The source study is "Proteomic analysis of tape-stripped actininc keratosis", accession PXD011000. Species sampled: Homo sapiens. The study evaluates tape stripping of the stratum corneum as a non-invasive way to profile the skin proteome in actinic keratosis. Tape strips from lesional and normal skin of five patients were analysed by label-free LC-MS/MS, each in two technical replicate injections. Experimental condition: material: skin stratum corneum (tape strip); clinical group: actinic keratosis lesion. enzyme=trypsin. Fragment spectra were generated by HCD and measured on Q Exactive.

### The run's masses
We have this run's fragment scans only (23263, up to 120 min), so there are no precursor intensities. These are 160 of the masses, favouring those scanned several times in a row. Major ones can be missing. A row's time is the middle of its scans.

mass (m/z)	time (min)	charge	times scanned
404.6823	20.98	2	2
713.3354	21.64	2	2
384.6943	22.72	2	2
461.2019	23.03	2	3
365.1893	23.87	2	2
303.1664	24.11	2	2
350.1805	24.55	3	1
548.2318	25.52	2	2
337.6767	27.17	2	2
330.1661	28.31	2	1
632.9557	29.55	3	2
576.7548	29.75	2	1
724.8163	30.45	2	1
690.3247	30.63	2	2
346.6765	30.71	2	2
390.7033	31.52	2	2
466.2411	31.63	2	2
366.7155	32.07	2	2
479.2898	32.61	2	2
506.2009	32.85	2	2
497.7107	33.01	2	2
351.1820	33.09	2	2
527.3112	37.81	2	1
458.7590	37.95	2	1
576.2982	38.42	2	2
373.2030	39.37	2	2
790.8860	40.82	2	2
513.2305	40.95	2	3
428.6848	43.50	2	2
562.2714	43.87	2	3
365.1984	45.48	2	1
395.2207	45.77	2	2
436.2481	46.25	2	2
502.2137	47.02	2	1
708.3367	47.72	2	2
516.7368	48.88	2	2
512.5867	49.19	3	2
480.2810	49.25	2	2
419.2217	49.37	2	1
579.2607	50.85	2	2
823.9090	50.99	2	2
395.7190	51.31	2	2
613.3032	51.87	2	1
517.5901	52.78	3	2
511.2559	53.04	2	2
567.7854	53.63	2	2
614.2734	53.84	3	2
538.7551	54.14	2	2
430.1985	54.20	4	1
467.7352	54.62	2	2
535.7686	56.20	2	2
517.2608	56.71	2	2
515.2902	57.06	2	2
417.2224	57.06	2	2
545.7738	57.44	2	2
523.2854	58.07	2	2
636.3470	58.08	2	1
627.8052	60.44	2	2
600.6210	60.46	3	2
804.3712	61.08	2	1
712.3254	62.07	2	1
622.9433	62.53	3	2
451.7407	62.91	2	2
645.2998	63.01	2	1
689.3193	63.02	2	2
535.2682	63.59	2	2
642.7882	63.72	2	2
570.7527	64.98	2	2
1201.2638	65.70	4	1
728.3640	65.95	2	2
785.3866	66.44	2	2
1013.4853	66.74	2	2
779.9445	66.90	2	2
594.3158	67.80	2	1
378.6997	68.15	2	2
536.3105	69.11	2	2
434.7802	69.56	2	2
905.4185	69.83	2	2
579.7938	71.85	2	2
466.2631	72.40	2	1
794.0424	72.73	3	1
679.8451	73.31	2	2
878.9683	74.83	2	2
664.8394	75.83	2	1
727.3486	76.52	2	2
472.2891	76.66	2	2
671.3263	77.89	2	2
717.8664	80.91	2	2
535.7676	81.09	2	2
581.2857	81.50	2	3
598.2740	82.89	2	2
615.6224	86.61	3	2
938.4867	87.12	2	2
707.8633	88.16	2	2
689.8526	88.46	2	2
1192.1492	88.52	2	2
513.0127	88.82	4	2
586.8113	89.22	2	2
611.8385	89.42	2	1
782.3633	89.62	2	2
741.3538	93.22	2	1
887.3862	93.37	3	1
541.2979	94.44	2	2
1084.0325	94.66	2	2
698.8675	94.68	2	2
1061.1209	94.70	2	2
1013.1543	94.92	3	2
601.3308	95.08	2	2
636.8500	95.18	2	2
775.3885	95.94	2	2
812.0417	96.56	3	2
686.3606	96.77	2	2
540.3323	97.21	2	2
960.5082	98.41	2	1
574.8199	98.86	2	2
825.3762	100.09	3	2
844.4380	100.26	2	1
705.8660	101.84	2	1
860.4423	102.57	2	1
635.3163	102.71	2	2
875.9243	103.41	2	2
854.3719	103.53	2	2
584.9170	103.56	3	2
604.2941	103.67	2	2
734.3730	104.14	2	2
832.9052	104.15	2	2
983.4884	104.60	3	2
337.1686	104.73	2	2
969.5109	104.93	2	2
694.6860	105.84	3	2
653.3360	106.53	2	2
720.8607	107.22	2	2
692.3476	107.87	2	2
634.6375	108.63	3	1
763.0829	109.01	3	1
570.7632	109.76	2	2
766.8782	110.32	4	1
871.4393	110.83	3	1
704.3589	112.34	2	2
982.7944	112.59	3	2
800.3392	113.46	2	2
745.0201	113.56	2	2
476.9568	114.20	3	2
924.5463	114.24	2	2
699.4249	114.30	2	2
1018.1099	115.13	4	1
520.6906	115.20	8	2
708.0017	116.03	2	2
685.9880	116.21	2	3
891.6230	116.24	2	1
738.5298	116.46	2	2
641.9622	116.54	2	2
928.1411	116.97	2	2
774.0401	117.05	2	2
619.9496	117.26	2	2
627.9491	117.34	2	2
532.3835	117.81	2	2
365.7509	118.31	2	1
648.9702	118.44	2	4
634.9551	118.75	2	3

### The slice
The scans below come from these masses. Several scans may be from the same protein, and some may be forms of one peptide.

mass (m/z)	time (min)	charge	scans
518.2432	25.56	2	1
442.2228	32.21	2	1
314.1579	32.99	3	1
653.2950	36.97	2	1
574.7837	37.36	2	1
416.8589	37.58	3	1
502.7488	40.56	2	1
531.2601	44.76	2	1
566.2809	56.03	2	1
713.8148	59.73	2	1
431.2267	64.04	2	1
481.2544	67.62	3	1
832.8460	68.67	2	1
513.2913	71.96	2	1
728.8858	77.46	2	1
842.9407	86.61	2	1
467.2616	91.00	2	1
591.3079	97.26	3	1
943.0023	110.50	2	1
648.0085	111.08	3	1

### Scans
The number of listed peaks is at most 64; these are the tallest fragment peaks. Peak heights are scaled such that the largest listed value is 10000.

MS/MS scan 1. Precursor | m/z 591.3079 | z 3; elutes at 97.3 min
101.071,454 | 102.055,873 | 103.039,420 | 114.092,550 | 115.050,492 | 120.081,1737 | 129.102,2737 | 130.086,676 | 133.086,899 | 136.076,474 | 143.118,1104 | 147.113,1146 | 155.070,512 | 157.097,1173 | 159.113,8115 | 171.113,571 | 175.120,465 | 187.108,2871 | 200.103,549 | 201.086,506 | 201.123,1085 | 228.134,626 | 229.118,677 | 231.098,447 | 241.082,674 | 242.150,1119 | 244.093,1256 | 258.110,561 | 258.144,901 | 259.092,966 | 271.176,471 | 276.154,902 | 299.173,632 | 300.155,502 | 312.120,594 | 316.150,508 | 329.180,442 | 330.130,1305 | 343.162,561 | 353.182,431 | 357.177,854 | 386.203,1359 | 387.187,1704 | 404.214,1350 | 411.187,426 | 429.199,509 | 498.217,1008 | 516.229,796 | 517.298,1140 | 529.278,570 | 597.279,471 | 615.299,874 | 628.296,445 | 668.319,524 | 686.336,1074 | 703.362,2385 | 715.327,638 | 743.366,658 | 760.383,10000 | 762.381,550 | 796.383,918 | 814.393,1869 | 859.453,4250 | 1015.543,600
Annotation: y1 (147.113), y2 (276.154), y3 (404.214), y4 (517.298), y6 (703.362), y7 (760.383), y8 (859.453), y10 (1015.543), y16(3+) (529.278), b2 (187.108), b3 (316.150), b5 (516.229), b6 (615.299), b7 (686.336), b9 (814.393), y1-H2O (129.102), y1-NH3 (130.086), y2-H2O (258.144), y3-H2O (386.203), y3-NH3 (387.187), b5-H2O (498.217), b7-H2O (668.319), b9-H2O (796.383), a2 (159.113), internal-GG (115.050), internal-AV-CO (143.118), internal-GV (157.097), internal-AV (171.113), internal-AAG (200.103), internal-EA (201.086), internal-VE-CO (201.123), internal-AGV (228.134), internal-VE (229.118), internal-EE-CO (231.098), internal-EE-H2O (241.082), internal-IQ (242.150), internal-GGE (244.093), internal-QE (258.110), internal-EE (259.092), internal-VAAG (299.173), internal-EAV (300.155), internal-EEA-H2O (312.120), internal-EEA (330.130), internal-VGGE (343.162), internal-GGEI (357.177), internal-VEEA (429.199), imm Q (101.071), imm E (102.055)
Sequences that fit:
- SVEEAVAAGVVGGEIQEK (0.99)
From: Epiplakin (EPPK1, P58107)

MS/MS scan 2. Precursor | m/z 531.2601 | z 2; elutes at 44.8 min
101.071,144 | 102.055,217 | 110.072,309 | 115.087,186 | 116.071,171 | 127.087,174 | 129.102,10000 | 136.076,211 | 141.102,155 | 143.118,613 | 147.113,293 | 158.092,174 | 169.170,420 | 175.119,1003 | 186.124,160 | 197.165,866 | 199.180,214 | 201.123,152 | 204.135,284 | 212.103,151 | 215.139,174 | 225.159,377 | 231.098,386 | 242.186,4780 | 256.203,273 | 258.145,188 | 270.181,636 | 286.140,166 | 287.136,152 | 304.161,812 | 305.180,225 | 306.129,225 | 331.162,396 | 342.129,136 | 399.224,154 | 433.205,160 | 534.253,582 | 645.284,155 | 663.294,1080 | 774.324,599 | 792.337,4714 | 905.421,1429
Annotation: y1 (175.119), y2 (304.161), y3 (433.205), y4 (534.253), y5 (663.294), y6 (792.337), y7 (905.421), b2 (270.181), b3 (399.224), y1-NH3 (158.092), y2-NH3 (287.136), y5-H2O (645.284), y6-H2O (774.324), a1 (129.102), a2 (242.186), internal-ET (231.098), imm E (102.055)
Sequences that fit:
- [+57.0215]-VIEETEER (0.85)
- other (0.15)
From: Epiplakin (EPPK1, P58107)

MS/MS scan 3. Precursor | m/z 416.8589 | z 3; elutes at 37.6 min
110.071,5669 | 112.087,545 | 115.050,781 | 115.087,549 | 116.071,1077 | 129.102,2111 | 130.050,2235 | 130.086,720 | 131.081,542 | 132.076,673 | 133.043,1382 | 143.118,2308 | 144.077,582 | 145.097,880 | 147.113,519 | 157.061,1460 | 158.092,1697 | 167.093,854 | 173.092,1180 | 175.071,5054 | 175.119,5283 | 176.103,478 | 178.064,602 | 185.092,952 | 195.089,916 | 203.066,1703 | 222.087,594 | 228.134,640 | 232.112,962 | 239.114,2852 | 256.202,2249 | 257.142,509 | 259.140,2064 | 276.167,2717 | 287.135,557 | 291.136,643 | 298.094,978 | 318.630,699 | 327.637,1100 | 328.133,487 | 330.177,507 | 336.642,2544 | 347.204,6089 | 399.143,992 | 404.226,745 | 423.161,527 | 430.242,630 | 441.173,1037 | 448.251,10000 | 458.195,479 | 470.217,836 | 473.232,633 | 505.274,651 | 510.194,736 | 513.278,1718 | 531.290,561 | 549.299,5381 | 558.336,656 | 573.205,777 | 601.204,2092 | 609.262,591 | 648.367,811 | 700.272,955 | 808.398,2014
Annotation: y1 (175.119), y2 (276.167), y3 (347.204), y4 (448.251), y5 (549.299), y6 (648.367), y7 (808.398), y8(2+) (473.232), b2 (203.066), b4 (441.173), b5 (601.204), b6 (700.272), y1-NH3 (158.092), y2-NH3 (259.140), y3-NH3 (330.177), y4-H2O (430.242), y5-H2O (531.290), b4-H2O (423.161), a2 (175.071), a5 (573.205), internal-TA-CO (145.097), internal-TA (173.092), internal-TH (239.114), internal-HC[+57.0215] (298.094), internal-THC[+57.0215] (399.143), imm H (110.071), imm R-NH3 (112.087), imm C(cam) (133.043)
Sequences that fit:
- DSTHC[+57.0215]VTTATR (0.99)
From: Secreted Ly-6/uPAR domain-containing protein 2 (SLURP2, P0DP57) (or a close relative)

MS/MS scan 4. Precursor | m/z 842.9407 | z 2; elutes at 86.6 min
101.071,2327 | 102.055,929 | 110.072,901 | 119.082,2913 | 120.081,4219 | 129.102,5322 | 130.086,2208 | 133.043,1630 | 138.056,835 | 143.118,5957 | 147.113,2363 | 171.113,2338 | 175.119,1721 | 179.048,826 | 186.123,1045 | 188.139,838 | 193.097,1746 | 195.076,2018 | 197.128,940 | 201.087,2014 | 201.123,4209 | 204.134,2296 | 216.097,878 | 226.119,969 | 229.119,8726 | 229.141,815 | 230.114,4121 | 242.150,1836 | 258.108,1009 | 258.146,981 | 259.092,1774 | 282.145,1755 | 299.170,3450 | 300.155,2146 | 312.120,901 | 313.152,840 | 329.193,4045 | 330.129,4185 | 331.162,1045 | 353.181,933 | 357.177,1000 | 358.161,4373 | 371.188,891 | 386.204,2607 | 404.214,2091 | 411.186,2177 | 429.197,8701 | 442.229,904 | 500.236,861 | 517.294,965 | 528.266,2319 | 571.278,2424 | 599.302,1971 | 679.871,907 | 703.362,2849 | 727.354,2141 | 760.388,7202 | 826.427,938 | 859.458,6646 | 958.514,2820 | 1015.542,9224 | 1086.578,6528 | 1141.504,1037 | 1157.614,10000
Compared with scan 1, this peptide measures about 87.04 Da lighter. Recurring here: that scan's y1, y3, y4, y6, y7, y8 and y10. Moved by the same mass: scan 1's b3 to 229.119 (b2 here), b5 to 429.197 (b4 here), b6 to 528.266 (b5 here), b7 to 599.302 (b6 here).
Annotation: y1 (147.113), y3 (404.214), y4 (517.294), y6 (703.362), y7 (760.388), y8 (859.458), y9 (958.514), y10 (1015.542), y11 (1086.578), y12 (1157.614), b2 (229.119), b3 (358.161), b4 (429.197), b5 (528.266), b6 (599.302), b9 (826.427), y1-H2O (129.102), y1-NH3 (130.086), y2-H2O (258.146), y3-H2O (386.204), b4-H2O (411.186), a2 (201.123), internal-AV-CO (143.118), internal-AV (171.113), internal-EA (201.087), internal-QE-CO (230.114), internal-IQ (242.150), internal-QE (258.108), internal-EE (259.092), internal-EAV-H2O (282.145), internal-VAAG (299.170), internal-EAV (300.155), internal-EEA-H2O (312.120), internal-EEA (330.129), internal-GGEI (357.177), internal-EIQE (500.236), imm Q (101.071), imm E (102.055)
Sequences that fit:
- VEEAVAAGVVGGEIQEK (0.99)
From: Epiplakin (EPPK1, P58107)

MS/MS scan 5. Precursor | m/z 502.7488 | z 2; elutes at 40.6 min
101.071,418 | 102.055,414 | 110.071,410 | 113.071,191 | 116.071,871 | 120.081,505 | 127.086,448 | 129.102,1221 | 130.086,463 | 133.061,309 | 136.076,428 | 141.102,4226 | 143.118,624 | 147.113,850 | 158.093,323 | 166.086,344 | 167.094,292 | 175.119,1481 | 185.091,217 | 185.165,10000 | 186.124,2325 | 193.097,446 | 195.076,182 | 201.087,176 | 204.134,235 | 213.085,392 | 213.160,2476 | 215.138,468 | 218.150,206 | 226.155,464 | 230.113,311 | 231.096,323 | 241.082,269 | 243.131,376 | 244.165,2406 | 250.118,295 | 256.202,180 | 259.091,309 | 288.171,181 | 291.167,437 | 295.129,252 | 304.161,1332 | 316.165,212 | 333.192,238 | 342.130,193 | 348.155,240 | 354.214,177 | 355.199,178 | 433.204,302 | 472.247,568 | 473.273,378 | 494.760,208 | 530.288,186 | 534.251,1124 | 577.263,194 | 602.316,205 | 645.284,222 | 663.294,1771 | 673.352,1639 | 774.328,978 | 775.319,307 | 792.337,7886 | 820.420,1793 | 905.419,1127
Compared with scan 2, the neutral mass is about 57.02 Da lighter. Shared peaks include that scan's y1, y2, y3, y4, y5, y6 and y7. Moved by the same mass: that scan's b2 to 213.160.
Annotation: y1 (175.119), y2 (304.161), y3 (433.204), y4 (534.251), y5 (663.294), y6 (792.337), y7 (905.419), b2 (213.160), y1-NH3 (158.093), y5-H2O (645.284), y6-H2O (774.328), a2 (185.165), internal-ET-H2O (213.085), internal-ET (231.096), internal-EE-H2O (241.082), internal-EE (259.091), imm E (102.055)
Sequences that fit:
- VIEETEER (0.99)
From: Epiplakin (EPPK1, P58107)

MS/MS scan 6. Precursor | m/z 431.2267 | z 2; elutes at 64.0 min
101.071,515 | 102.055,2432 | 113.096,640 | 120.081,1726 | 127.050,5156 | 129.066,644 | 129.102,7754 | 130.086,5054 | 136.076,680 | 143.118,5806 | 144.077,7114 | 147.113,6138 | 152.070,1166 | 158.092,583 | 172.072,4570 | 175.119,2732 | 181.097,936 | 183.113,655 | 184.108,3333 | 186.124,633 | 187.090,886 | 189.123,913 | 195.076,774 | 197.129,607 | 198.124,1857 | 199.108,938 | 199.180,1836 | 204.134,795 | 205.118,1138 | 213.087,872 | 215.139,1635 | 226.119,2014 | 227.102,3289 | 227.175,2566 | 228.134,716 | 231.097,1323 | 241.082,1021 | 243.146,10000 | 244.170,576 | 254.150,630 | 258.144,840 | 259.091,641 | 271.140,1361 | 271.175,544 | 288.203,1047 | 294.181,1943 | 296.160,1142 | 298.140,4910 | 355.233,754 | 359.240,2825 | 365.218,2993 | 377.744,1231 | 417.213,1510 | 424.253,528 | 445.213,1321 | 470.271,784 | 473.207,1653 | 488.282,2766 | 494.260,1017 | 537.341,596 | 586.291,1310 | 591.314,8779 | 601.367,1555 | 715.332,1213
Annotation: y1 (147.113), y2 (294.181), y3 (365.218), y4 (494.260), y5 (591.314), y5(2+) (296.160), b1 (172.072), b2 (271.140), y1-H2O (129.102), y1-NH3 (130.086), a1 (144.077), a2 (243.146), internal-PEA (298.140), imm E (102.055), imm F (120.081)
Sequences that fit:
- [+57.0215]-NVPEAFK (0.90)
From: WW domain-binding protein 2 (WBP2, Q969T9)

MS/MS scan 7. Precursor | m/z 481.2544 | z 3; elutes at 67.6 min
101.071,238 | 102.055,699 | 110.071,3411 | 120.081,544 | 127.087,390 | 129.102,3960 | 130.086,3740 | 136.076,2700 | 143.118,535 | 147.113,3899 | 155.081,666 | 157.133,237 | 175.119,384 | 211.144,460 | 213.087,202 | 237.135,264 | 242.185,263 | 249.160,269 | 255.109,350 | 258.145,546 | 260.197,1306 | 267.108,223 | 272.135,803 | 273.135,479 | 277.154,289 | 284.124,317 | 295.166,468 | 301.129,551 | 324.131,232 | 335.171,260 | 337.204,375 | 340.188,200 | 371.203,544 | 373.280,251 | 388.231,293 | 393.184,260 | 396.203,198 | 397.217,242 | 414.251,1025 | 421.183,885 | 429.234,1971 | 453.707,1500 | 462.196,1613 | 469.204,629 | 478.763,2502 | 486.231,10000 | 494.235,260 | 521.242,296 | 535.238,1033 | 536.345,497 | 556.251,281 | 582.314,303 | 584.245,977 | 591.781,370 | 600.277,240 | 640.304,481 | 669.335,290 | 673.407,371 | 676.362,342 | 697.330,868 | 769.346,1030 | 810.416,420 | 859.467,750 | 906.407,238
Annotation: y1 (147.113), y2 (260.197), y3 (373.280), y4 (536.345), y5 (673.407), y5(2+) (337.204), y7 (859.467), y8(2+) (478.763), b2 (272.135), b3 (371.203), b4 (486.231), b6 (640.304), b7 (769.346), b8 (906.407), b8(2+) (453.707), b9(2+) (535.238), b10(2+) (591.781), y1-H2O (129.102), y1-NH3 (130.086), y2-H2O (242.185), b2-NH3 (255.109), b4-NH3 (469.204), internal-PG-CO (127.087), internal-PG (155.081), internal-DP (213.087), internal-YI-CO (249.160), internal-EH (267.108), internal-HY-CO (273.135), internal-YI (277.154), internal-PGE (284.124), internal-HY (301.129), internal-GEH (324.131), internal-PGEH (421.183), internal-PGEHY (584.245), internal-PGEHYI (697.330), imm E (102.055), imm H (110.071), imm Y (136.076)
Sequences that fit:
- RDVDPGEHYILK (0.99)
From: Arginase-1 (ARG1, P05089)

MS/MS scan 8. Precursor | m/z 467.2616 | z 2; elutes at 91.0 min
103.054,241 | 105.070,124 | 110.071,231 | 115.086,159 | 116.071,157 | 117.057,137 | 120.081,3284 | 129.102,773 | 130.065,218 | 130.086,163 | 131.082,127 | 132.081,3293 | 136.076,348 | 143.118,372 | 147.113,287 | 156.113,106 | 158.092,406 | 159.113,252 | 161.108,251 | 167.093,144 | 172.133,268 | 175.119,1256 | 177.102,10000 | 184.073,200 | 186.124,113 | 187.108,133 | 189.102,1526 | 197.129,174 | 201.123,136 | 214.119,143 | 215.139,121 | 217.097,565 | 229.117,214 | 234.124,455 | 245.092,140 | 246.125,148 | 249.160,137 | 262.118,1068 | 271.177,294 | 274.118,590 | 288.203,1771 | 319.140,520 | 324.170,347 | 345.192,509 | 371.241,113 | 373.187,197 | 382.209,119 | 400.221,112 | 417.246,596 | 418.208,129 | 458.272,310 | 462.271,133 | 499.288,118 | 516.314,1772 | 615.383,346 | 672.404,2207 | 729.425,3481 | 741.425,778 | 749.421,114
Annotation: y1 (175.119), y2 (288.203), y3 (417.246), y4 (516.314), y5 (615.383), y6 (672.404), y7 (729.425), b2 (262.118), b3 (319.140), b4 (418.208), y1-NH3 (158.092), y2-NH3 (271.177), y3-NH3 (400.221), y4-NH3 (499.288), a1 (177.102), a2 (234.124), internal-VE-CO (201.123), internal-GGV (214.119), internal-VE (229.117), imm F (120.081)
Sequences that fit:
- [+57.0215]-FGGVVELR (0.85)
- other (0.15)
From: Ribose-5-phosphate isomerase (RPIA, P49247)

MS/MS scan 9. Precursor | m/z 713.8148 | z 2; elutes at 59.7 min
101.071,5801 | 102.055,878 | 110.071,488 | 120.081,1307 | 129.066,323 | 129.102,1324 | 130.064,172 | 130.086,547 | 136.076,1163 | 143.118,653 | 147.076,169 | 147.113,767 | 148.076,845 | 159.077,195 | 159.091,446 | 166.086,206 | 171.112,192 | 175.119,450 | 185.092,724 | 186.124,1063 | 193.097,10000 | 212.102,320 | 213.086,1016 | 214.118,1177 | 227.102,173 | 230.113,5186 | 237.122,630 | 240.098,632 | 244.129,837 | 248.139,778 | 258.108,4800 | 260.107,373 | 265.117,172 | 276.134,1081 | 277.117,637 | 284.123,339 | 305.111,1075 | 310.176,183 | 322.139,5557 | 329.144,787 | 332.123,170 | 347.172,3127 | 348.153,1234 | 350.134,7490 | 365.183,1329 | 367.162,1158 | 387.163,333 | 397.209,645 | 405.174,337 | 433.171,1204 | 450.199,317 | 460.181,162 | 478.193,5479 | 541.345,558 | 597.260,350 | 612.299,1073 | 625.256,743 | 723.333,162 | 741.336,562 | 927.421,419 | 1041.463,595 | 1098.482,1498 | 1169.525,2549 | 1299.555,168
Annotation: y1 (147.113), y2 (310.176), y3 (397.209), y6 (612.299), y7 (741.336), y8 (927.421), y10 (1041.463), y11 (1098.482), y12 (1169.525), b1 (129.066), b2 (258.108), b3 (329.144), y1-H2O (129.102), y1-NH3 (130.086), y7-H2O (723.333), b2-H2O (240.098), a1 (101.071), a2 (230.113), internal-ASY (322.139), internal-WEGS (460.181), imm E (102.055), imm Y (136.076), imm W (159.091)
Sequences that fit:
- [+57.0215]-AEAGGGWEGSASYK (0.80)
- AE[+57.0215]AGGGWEGSASYK (0.05)
- other (0.15)
From: WW domain-binding protein 2 (WBP2, Q969T9)

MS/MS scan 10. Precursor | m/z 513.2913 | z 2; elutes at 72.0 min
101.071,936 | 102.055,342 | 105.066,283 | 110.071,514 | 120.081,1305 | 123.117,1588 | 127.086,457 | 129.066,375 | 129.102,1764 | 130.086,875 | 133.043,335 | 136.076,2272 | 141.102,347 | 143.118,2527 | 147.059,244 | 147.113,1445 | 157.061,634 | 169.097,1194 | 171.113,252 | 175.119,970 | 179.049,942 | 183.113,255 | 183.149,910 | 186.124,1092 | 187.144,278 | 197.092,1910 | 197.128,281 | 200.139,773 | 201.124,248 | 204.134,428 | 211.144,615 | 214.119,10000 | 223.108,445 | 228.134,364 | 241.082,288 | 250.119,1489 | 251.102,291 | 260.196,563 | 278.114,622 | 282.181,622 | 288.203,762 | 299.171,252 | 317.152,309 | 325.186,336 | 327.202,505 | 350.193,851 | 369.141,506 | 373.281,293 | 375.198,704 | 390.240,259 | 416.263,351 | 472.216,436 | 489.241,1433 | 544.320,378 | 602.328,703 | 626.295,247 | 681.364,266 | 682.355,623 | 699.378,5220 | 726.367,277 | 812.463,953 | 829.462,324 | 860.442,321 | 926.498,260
Annotation: y1 (147.113), y2 (204.134), y4 (375.198), y5 (489.241), y6 (602.328), y7 (699.378), y7(2+) (350.193), y8 (812.463), y9 (926.498), b2 (214.119), b3 (327.202), y1-H2O (129.102), y1-NH3 (130.086), y5-NH3 (472.216), y7-NH3 (682.355), b2-NH3 (197.092), a2 (186.124), internal-LP-CO (183.149), internal-NL-CO (200.139), internal-LP (211.144), internal-NL (228.134), internal-NLP (325.186)
Sequences that fit:
- VNLPINGNGK (0.99)
From: Glutathione S-transferase P (GSTP1, P09211)

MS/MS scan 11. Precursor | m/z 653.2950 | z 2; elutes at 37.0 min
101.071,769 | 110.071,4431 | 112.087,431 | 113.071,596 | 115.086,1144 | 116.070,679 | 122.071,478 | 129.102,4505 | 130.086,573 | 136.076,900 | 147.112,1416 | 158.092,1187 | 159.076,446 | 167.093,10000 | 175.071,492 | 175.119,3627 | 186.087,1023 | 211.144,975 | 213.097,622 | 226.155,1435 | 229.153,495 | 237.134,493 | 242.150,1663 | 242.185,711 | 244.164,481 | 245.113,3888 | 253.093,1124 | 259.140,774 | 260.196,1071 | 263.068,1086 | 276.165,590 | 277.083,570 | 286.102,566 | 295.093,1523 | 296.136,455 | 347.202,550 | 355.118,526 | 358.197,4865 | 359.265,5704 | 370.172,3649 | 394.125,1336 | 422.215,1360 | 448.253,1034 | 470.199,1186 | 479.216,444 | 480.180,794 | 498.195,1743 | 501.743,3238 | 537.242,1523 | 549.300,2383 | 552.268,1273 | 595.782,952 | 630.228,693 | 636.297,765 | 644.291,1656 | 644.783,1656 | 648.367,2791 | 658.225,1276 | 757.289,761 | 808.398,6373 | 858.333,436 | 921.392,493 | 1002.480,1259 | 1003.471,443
Compared with scan 3, this peptide measures about 57.02 Da heavier. The peaks in common include that scan's y1, y2, y3, y4, y5, y6 and y7. Moved by the same mass, divided by the ion's charge: that scan's b4 to 498.195, b5 to 658.225, b6 to 757.289, y8(2+) to 501.743.
Annotation: y1 (175.119), y2 (276.165), y3 (347.202), y4 (448.253), y5 (549.300), y6 (648.367), y7 (808.398), y8 (1002.480), y8(2+) (501.743), y9(2+) (552.268), y10(2+) (595.782), b4 (498.195), b5 (658.225), b6 (757.289), b7 (858.333), y1-NH3 (158.092), y2-NH3 (259.140), b3-H2O (286.102), b4-H2O (480.180), a2 (175.071), a4 (470.199), a5 (630.228), precursor-H2O(2+) (644.291), precursor-NH3(2+) (644.783), imm H (110.071), imm R-NH3 (112.087)
Sequences that fit:
- DSTH[+57.0215]C[+57.0215]VTTATR (0.90)
From: Secreted Ly-6/uPAR domain-containing protein 2 (SLURP2, P0DP57) (or a close relative)

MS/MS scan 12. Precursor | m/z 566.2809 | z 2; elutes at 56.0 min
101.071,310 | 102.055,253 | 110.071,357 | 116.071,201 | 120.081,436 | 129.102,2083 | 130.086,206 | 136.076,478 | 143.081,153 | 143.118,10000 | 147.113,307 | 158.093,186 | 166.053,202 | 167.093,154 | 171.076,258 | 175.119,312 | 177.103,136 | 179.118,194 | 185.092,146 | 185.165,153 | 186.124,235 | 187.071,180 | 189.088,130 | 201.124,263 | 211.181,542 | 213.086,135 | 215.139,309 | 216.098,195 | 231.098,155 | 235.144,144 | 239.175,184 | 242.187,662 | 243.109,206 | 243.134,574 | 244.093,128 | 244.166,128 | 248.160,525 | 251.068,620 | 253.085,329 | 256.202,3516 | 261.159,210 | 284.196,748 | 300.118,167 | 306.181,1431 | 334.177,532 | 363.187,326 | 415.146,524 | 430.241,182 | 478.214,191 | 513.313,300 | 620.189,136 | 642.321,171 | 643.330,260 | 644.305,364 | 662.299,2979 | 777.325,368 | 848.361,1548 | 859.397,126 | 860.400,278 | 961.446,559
Annotation: y1 (147.113), y2 (248.160), y3 (363.187), y4 (478.214), y6 (662.299), y7 (777.325), y8 (848.361), y9 (961.446), b2 (284.196), y1-H2O (129.102), y1-NH3 (130.086), a1 (143.118), a2 (256.202), internal-PS (185.092), internal-AD (187.071), internal-DP (213.086), internal-DPS (300.118), internal-DPSD (415.146)
Sequences that fit:
- [+57.0215]-ILADPSDDTK (0.90)
From: Epiplakin (EPPK1, P58107)

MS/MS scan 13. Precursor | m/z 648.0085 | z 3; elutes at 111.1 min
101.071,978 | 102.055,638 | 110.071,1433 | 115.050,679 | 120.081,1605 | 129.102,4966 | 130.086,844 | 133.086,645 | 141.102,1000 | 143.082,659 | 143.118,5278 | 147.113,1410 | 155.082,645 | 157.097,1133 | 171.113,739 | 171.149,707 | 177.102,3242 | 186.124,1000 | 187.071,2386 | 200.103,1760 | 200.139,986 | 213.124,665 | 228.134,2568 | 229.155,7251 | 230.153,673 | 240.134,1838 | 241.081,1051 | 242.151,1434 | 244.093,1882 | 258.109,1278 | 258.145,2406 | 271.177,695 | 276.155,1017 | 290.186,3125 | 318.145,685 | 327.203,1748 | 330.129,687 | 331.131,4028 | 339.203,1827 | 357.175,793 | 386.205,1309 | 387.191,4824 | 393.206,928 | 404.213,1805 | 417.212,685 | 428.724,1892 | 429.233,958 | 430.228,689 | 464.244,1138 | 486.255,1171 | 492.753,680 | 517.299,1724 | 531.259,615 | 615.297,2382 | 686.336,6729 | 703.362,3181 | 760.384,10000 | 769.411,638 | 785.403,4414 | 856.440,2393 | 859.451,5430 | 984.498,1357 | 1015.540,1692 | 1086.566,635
Against scan 1, the neutral mass is about 170.10 Da heavier. Shared peaks include scan 1's y1, y2, y3, y4, y6, y7, y8 and y10. Shifted by that mass: that scan's b3 to 486.255 (b4 here), b5 to 686.336 (b6 here), b6 to 785.403 (b7 here), b7 to 856.440 (b8 here), b9 to 984.498 (b10 here).
Annotation: y1 (147.113), y2 (276.155), y3 (404.213), y4 (517.299), y6 (703.362), y7 (760.384), y8 (859.451), y8(2+) (430.228), y10 (1015.540), b1 (171.113), b2 (258.145), b4 (486.255), b5 (615.297), b6 (686.336), b7 (785.403), b8 (856.440), b10 (984.498), y1-H2O (129.102), y1-NH3 (130.086), y3-H2O (386.205), y3-NH3 (387.191), b2-H2O (240.134), b3-H2O (339.203), a1 (143.118), internal-GG (115.050), internal-AA (143.082), internal-GV (157.097), internal-GE (187.071), internal-AAG (200.103), internal-AGV (228.134), internal-IQ (242.151), internal-GGE (244.093), internal-QE (258.109), internal-AGVV (327.203), internal-EEA (330.129), internal-GGEI (357.175), imm Q (101.071), imm E (102.055)
Sequences that fit:
- [+57.0215]-LSVEEAVAAGVVGGEIQEK (0.85)
- other (0.15)
From: Epiplakin (EPPK1, P58107)

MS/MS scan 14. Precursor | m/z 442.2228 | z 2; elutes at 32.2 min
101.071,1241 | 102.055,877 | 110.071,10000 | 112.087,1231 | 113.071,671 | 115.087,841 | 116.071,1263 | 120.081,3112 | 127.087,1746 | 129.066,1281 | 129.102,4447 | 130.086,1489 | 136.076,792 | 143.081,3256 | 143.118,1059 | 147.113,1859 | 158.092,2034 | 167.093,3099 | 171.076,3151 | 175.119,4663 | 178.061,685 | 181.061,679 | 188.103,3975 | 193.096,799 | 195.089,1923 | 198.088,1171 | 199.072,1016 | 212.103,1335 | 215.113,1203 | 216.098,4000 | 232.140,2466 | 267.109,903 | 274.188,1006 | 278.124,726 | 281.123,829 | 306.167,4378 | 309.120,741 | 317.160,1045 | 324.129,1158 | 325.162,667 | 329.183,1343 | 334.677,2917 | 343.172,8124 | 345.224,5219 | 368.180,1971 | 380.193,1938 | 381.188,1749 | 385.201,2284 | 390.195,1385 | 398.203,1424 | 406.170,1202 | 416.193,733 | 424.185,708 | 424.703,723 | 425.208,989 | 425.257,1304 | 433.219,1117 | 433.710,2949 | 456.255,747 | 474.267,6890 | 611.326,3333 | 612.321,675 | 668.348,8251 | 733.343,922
Annotation: y1 (175.119), y2 (232.140), y3 (345.224), y4 (474.267), y5 (611.326), y5(2+) (306.167), y6 (668.348), y6(2+) (334.677), y7(2+) (385.201), b2 (216.098), y1-NH3 (158.092), y2-NH3 (215.113), y4-H2O (456.255), b2-H2O (198.088), b2-NH3 (199.072), a2 (188.103), precursor-H2O(2+) (433.219), precursor-NH3(2+) (433.710), internal-GH-CO (167.093), internal-GH (195.089), internal-HE (267.109), internal-GHE (324.129), internal-HEI (380.193), imm E (102.055), imm H (110.071), imm R-NH3 (112.087)
Sequences that fit:
- NTGHEIGR (0.99)
From: Dermokine (DMKN, Q6E0U4)

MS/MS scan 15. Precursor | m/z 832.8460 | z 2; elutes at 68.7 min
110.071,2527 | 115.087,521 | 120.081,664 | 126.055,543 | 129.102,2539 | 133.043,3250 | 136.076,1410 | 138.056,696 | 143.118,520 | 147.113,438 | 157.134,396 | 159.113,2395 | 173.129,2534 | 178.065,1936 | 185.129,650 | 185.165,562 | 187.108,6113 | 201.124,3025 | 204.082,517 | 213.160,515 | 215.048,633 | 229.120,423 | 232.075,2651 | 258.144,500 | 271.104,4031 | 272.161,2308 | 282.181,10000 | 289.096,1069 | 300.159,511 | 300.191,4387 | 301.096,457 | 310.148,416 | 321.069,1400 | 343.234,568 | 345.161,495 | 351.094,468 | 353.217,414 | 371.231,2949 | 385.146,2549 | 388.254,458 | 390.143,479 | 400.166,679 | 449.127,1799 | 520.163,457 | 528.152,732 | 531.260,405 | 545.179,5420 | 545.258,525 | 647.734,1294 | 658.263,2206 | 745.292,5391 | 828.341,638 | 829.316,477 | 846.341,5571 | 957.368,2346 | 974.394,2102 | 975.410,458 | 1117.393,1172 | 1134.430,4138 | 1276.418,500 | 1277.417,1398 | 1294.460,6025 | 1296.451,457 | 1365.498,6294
Annotation: y2 (271.104), y3 (385.146), y4 (545.179), y5 (658.263), y6 (745.292), y7 (846.341), y8 (974.394), y9 (1134.430), y10 (1294.460), y10(2+) (647.734), y11 (1365.498), b2 (187.108), b3 (300.191), b4 (371.231), b5 (531.260), y4-NH3 (528.152), y7-NH3 (829.316), y8-NH3 (957.368), b3-H2O (282.181), b4-H2O (353.217), a2 (159.113), a4 (343.234), internal-IA-CO (157.134), internal-SI-CO (173.129), internal-IA (185.129), internal-SI (201.124), internal-AC[+57.0215]-CO (204.082), internal-AC[+57.0215] (232.075), internal-SIA (272.161), internal-C[+57.0215]Q (289.096), internal-C[+57.0215]C[+57.0215] (321.069), internal-IAC[+57.0215] (345.161), internal-C[+57.0215]QT (390.143), internal-C[+57.0215]C[+57.0215]Q (449.127), internal-AC[+57.0215]C[+57.0215]Q (520.163), imm H (110.071), imm C(cam) (133.043)
Sequences that fit:
- VSIAC[+57.0215]C[+57.0215]QTSLC[+57.0215]NHD (0.99)
From: Secreted Ly-6/uPAR domain-containing protein 2 (SLURP2, P0DP57) (or a close relative)

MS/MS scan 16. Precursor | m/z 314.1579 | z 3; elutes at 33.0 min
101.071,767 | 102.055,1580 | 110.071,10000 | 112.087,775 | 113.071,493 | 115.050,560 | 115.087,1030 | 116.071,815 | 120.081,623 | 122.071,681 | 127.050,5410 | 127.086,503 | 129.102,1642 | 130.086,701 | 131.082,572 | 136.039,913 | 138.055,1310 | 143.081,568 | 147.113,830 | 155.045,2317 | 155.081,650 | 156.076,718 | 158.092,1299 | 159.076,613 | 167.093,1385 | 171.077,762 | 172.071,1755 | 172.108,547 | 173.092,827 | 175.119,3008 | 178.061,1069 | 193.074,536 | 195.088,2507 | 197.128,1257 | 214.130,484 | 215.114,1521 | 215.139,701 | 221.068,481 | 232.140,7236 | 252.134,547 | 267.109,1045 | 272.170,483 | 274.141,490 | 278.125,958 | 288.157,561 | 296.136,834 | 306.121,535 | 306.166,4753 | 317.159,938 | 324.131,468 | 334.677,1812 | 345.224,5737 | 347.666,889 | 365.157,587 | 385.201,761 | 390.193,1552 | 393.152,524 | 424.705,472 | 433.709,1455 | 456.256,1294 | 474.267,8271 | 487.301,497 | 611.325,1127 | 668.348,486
Compared with scan 14, this peptide measures about 57.02 Da heavier. Recurring here: scan 14's y2, y3, y4, y5, y5(2+), y6, y6(2+) and y7(2+).
Annotation: y1 (175.119), y2 (232.140), y3 (345.224), y4 (474.267), y5 (611.325), y5(2+) (306.166), y6 (668.348), y6(2+) (334.677), y7(2+) (385.201), b2 (172.071), y1-NH3 (158.092), y2-H2O (214.130), y2-NH3 (215.114), y4-H2O (456.256), y8-NH3(2+) (433.709), b2-NH3 (155.045), internal-TG-CO (131.082), internal-TG (159.076), internal-GH-CO (167.093), internal-GH (195.088), internal-HE (267.109), internal-TGH-H2O (278.125), internal-TGH (296.136), internal-GHE-H2O (306.121), internal-GHE (324.131), imm E (102.055), imm H (110.071), imm R-NH3 (112.087)
Sequences that fit:
- GNTGHEIGR (0.99)
From: Dermokine (DMKN, Q6E0U4)

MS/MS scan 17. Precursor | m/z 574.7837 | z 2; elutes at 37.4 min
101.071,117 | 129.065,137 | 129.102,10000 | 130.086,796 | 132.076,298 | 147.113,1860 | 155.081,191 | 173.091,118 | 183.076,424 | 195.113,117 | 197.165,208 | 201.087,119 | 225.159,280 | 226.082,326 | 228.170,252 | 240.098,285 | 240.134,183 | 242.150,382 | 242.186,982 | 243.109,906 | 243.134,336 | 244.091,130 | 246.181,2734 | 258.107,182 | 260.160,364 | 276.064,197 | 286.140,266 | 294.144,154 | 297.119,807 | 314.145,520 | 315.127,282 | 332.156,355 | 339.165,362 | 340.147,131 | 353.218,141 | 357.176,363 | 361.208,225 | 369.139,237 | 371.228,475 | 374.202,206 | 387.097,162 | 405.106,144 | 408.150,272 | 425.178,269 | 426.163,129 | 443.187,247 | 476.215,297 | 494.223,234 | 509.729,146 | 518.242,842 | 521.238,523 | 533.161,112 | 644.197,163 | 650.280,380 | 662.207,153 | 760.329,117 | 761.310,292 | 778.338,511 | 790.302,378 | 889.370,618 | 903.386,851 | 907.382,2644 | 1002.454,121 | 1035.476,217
Annotation: y1 (147.113), y2 (246.181), y3 (361.208), y4 (521.238), y5 (650.280), y6 (778.338), y7 (907.382), y8 (1035.476), y8(2+) (518.242), b2 (242.186), b3 (371.228), b7 (903.386), b8 (1002.454), y1-H2O (129.102), y1-NH3 (130.086), y2-H2O (228.170), y6-H2O (760.329), y6-NH3 (761.310), y7-H2O (889.370), y8-NH3(2+) (509.729), b2-NH3 (225.159), b3-H2O (353.218), b7-H2O(2+) (443.187), internal-EQ-H2O (240.098), internal-EQ (258.107), internal-C[+57.0215]D (276.064), internal-EC[+57.0215]D-H2O (387.097), internal-EC[+57.0215]D (405.106), internal-QEC[+57.0215]D (533.161), imm Q (101.071)
Sequences that fit:
- LKEQEC[+57.0215]DVK (0.99)
From: Arginase-1 (ARG1, P05089)

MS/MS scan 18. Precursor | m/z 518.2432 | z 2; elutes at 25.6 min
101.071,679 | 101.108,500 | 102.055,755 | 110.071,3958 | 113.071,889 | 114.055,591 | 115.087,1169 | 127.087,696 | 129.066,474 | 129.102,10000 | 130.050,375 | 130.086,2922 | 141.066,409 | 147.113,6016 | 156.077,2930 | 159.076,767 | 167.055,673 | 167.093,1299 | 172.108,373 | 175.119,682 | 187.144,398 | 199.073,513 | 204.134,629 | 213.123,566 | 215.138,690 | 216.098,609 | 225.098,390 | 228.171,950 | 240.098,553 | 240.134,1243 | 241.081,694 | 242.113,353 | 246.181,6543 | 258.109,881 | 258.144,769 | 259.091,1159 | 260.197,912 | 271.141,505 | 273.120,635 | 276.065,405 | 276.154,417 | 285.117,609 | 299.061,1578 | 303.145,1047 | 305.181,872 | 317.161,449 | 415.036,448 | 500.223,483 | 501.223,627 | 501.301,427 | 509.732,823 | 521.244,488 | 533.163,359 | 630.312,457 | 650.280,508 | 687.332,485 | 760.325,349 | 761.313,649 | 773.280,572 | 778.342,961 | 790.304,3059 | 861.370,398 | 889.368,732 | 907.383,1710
Relative to scan 17, this peptide measures about 113.08 Da lighter. The peaks in common include scan 17's y1, y2, y4, y5, y6 and y7. Shifted by that mass: that scan's b3 to 258.144 (b2 here), b7 to 790.304 (b6 here), b8 to 889.368 (b7 here).
Annotation: y1 (147.113), y2 (246.181), y4 (521.244), y5 (650.280), y6 (778.342), y7 (907.383), b2 (258.144), b6 (790.304), b7 (889.368), y1-H2O (129.102), y1-NH3 (130.086), y2-H2O (228.171), y6-H2O (760.325), y6-NH3 (761.313), b2-H2O (240.134), b6-NH3 (773.280), a1 (101.108), precursor-NH3(2+) (509.732), internal-QEC[+57.0215]D (533.163), imm Q (101.071), imm E (102.055)
Sequences that fit:
- KEQEC[+57.0215]DVK (0.99)
From: Arginase-1 (ARG1, P05089)

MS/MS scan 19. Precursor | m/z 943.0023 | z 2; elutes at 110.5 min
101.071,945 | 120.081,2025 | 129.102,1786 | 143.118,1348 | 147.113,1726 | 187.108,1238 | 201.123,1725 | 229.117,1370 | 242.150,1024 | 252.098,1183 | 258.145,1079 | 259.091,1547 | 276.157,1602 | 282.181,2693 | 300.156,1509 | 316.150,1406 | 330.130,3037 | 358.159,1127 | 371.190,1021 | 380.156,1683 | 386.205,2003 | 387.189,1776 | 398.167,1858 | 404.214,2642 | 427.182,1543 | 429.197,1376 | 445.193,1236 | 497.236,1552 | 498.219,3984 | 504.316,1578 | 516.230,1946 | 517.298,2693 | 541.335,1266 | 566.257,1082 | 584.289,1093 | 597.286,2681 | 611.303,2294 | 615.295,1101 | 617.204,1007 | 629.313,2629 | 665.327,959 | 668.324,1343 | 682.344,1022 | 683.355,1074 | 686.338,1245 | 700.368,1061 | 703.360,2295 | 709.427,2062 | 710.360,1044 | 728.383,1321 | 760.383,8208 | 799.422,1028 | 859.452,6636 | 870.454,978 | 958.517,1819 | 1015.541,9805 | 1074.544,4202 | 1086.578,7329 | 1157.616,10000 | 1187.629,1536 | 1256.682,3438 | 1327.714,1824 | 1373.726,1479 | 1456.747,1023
Against scan 13, this peptide measures about 57.01 Da lighter. Shared peaks include scan 13's y1, y2, y3, y4, y6, y7, y8 and y10. Moved by the same mass: that scan's b6 to 629.313, b7 to 728.383, b8 to 799.422.
Annotation: y1 (147.113), y2 (276.157), y3 (404.214), y4 (517.298), y6 (703.360), y7 (760.383), y8 (859.452), y9 (958.517), y10 (1015.541), y11 (1086.578), y12 (1157.616), y13 (1256.682), y14 (1327.714), b2 (201.123), b6 (629.313), b7 (728.383), b8 (799.422), b9 (870.454), y1-H2O (129.102), y2-H2O (258.145), y3-H2O (386.205), y3-NH3 (387.189), y6-NH3 (686.338), b3-H2O (282.181), b6-H2O (611.303), internal-SV (187.108), internal-VE (229.117), internal-IQ (242.150), internal-EE (259.091), internal-EAV (300.156), internal-SVE (316.150), internal-EEA (330.130), internal-VEE (358.159), internal-EIQ (371.190), internal-VEEA (429.197), internal-SVEE (445.193), imm Q (101.071)
Sequences that fit:
- LSVEEAVAAGVVGGEIQEK (0.99)
From: Epiplakin (EPPK1, P58107)

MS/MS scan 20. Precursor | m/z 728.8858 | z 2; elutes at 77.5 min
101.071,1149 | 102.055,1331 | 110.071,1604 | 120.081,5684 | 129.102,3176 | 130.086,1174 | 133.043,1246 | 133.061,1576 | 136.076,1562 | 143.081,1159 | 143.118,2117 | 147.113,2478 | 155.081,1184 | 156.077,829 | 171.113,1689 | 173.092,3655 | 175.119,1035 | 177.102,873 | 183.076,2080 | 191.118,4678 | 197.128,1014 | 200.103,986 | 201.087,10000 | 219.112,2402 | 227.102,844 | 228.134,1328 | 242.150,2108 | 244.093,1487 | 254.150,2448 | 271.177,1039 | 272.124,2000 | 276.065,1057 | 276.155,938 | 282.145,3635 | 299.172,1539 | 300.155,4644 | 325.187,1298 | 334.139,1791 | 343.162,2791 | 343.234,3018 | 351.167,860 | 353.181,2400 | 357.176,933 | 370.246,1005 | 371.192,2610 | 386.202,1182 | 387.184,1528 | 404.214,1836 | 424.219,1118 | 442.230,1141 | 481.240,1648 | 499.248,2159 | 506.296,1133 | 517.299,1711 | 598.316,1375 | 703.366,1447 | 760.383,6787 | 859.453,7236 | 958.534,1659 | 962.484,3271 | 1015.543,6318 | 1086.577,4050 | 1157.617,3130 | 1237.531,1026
Compared with scan 4, the neutral mass is about 228.11 Da lighter. The peaks in common include that scan's y3, y4, y6, y7, y8, y10, y11 and y12. Moved by the same mass: that scan's b4 to 201.087 (b2 here), b5 to 300.155 (b3 here), b6 to 371.192 (b4 here), b9 to 598.316 (b7 here).
Annotation: y1 (147.113), y2 (276.155), y3 (404.214), y4 (517.299), y6 (703.366), y7 (760.383), y8 (859.453), y10 (1015.543), y11 (1086.577), y12 (1157.617), b2 (201.087), b3 (300.155), b4 (371.192), b5 (442.230), b6 (499.248), b7 (598.316), y1-H2O (129.102), y1-NH3 (130.086), y3-H2O (386.202), y3-NH3 (387.184), b2-H2O (183.076), b3-H2O (282.145), b4-H2O (353.181), b5-H2O (424.219), b6-H2O (481.240), a1 (102.055), a2 (173.092), internal-AA (143.081), internal-AV-CO (143.118), internal-AV (171.113), internal-AAG (200.103), internal-AGV (228.134), internal-IQ (242.150), internal-GGE (244.093), internal-VAAG (299.172), internal-VGGE (343.162), internal-GGEI (357.176), imm Q (101.071)
Sequences that fit:
- EAVAAGVVGGEIQEK (0.99)
From: Epiplakin (EPPK1, P58107)

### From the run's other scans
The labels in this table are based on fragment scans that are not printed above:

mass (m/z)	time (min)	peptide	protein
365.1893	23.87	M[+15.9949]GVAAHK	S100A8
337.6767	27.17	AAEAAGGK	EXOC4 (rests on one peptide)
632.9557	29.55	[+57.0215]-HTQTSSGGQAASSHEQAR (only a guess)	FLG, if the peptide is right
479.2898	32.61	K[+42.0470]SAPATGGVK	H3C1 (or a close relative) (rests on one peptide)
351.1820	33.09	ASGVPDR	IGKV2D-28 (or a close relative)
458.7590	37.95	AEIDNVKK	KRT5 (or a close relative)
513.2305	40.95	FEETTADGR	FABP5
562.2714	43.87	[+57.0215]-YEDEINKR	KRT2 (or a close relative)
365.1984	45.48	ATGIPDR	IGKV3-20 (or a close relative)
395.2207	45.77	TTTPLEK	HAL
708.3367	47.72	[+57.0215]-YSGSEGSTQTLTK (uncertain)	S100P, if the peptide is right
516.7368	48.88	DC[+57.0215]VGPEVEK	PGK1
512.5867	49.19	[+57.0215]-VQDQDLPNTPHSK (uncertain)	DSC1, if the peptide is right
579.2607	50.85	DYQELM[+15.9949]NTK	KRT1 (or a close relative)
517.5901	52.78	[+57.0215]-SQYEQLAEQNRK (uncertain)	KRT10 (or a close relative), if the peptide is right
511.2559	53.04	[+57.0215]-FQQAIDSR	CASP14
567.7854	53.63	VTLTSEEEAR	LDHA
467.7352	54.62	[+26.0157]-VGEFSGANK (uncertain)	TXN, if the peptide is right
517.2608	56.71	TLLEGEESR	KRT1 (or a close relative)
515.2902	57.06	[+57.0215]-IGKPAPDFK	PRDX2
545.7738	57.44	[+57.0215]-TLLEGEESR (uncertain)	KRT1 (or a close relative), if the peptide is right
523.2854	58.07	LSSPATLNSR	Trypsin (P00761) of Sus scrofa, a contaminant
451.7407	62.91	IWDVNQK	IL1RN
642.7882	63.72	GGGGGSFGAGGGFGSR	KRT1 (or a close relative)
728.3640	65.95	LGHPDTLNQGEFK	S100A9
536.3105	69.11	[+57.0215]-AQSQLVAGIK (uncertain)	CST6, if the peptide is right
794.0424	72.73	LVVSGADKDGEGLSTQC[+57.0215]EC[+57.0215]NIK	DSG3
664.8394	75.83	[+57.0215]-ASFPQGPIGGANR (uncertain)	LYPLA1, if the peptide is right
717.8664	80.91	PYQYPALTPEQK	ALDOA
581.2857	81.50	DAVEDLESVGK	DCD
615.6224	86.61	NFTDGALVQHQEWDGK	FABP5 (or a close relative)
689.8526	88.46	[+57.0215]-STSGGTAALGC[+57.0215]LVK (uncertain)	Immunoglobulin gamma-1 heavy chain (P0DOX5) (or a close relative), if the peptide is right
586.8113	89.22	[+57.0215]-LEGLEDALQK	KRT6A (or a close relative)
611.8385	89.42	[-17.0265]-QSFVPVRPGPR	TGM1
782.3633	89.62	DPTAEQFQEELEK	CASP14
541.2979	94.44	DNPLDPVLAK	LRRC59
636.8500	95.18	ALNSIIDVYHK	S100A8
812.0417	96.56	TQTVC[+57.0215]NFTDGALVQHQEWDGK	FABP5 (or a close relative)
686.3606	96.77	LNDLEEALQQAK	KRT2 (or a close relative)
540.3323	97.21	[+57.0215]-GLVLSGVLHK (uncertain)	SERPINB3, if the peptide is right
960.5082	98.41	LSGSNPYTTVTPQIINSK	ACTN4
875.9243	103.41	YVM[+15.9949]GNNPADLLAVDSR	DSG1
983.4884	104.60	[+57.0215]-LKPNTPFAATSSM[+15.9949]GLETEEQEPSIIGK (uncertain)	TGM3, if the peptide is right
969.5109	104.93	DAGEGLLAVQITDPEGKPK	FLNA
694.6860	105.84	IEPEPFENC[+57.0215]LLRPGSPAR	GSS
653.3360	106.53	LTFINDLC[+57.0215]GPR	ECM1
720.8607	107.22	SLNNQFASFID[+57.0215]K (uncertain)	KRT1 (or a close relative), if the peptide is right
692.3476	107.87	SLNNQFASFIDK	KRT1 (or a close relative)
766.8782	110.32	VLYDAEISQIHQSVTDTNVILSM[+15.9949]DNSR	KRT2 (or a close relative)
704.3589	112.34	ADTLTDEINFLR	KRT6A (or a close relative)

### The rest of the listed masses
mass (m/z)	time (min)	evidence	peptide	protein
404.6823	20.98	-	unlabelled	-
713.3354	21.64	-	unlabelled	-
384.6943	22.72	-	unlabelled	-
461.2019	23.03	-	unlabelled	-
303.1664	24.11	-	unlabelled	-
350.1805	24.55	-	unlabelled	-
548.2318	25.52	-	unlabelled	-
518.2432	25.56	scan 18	KEQEC[+57.0215]DVK	ARG1
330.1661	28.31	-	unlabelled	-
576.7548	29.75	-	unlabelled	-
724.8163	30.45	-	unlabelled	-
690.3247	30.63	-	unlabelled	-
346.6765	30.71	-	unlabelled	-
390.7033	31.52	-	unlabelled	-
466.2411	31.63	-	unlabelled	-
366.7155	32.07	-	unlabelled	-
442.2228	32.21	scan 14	NTGHEIGR	DMKN
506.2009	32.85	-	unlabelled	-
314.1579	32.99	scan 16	GNTGHEIGR	DMKN
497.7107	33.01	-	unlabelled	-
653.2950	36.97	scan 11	DSTH[+57.0215]C[+57.0215]VTTATR	SLURP2 (or a close relative)
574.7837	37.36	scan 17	LKEQEC[+57.0215]DVK	ARG1
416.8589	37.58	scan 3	DSTHC[+57.0215]VTTATR	SLURP2 (or a close relative)
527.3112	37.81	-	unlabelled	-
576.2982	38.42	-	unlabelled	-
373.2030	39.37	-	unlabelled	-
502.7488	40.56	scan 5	VIEETEER	EPPK1
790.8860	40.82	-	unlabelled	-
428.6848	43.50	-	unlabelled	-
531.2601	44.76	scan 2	[+57.0215]-VIEETEER	EPPK1
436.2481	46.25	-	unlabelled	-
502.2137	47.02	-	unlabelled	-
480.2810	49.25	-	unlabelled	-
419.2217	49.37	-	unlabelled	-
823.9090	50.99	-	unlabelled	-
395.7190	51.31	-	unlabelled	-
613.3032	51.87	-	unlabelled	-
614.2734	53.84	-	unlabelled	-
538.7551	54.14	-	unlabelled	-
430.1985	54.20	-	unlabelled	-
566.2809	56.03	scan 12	[+57.0215]-ILADPSDDTK	EPPK1
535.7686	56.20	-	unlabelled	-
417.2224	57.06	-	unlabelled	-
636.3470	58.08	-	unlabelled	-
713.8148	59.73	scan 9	[+57.0215]-AEAGGGWEGSASYK (site uncertain)	WBP2
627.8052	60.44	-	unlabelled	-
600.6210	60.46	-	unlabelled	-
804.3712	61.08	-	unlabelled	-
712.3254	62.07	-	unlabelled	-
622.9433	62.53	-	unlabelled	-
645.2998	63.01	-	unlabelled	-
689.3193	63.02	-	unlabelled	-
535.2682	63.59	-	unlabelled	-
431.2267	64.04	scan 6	[+57.0215]-NVPEAFK	WBP2
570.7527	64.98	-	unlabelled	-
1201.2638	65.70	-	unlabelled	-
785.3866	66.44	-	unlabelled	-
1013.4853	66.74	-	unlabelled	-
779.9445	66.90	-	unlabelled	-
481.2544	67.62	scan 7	RDVDPGEHYILK	ARG1
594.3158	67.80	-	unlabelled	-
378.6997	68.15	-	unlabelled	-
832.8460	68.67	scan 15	VSIAC[+57.0215]C[+57.0215]QTSLC[+57.0215]NHD	SLURP2 (or a close relative)
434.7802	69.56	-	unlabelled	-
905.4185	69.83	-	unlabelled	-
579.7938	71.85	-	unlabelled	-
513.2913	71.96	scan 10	VNLPINGNGK	GSTP1
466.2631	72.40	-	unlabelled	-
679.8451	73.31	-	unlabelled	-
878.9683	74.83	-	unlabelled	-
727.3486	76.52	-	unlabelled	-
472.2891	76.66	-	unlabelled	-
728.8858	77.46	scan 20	EAVAAGVVGGEIQEK	EPPK1
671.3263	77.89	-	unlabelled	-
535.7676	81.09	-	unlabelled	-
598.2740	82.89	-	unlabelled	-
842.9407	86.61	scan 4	VEEAVAAGVVGGEIQEK	EPPK1
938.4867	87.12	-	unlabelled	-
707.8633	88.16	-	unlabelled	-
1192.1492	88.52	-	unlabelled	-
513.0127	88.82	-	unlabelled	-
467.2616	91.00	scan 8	[+57.0215]-FGGVVELR	RPIA
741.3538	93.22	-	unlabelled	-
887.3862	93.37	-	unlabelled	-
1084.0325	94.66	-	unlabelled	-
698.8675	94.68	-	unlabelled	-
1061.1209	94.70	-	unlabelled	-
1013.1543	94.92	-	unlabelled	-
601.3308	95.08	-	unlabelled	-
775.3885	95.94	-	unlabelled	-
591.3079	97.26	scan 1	SVEEAVAAGVVGGEIQEK	EPPK1
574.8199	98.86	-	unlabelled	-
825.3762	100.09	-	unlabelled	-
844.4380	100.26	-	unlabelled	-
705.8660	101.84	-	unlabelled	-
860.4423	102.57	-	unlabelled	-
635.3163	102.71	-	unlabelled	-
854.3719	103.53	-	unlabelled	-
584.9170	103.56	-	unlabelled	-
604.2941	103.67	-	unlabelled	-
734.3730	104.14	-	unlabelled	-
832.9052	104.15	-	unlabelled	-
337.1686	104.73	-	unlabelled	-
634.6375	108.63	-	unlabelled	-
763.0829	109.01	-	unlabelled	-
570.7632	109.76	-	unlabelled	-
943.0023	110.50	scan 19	LSVEEAVAAGVVGGEIQEK	EPPK1
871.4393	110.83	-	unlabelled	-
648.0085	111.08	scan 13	[+57.0215]-LSVEEAVAAGVVGGEIQEK	EPPK1
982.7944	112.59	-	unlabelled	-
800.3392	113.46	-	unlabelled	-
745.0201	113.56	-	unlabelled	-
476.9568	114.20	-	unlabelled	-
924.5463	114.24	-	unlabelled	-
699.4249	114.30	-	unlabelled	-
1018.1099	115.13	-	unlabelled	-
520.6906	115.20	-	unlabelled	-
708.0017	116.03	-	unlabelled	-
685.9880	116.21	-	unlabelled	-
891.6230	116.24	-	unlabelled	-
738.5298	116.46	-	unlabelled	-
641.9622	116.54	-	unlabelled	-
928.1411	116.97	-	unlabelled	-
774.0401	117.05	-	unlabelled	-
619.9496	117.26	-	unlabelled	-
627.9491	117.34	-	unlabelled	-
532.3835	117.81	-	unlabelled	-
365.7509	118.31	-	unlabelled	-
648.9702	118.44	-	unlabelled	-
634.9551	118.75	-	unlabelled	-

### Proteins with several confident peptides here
- Scans 1, 2, 4, 5, 12, 13, 19 and 20: 6 peptides of Epiplakin (EPPK1, P58107). These scans cover residues 1717-1726, 2281-2299 and 2697-2704 of its 5088 residues.
- Scans 3, 11 and 15: 2 peptides of Secreted Ly-6/uPAR domain-containing protein 2 (SLURP2, P0DP57). These scans cover residues 43-53 and 84-97 of its 97 residues. Each could also come from a close relative.
- Scans 6 and 9: 2 peptides of WW domain-binding protein 2 (WBP2, Q969T9). These scans cover residues 37-43 and 98-111 of its 261 residues.
- Scans 7, 17 and 18: 3 peptides of Arginase-1 (ARG1, P05089). These scans cover residues 40-48 and 180-191 of its 322 residues.
- Scans 14 and 16: 2 peptides of Dermokine (DMKN, Q6E0U4). These scans cover residues 107-115 of its 476 residues.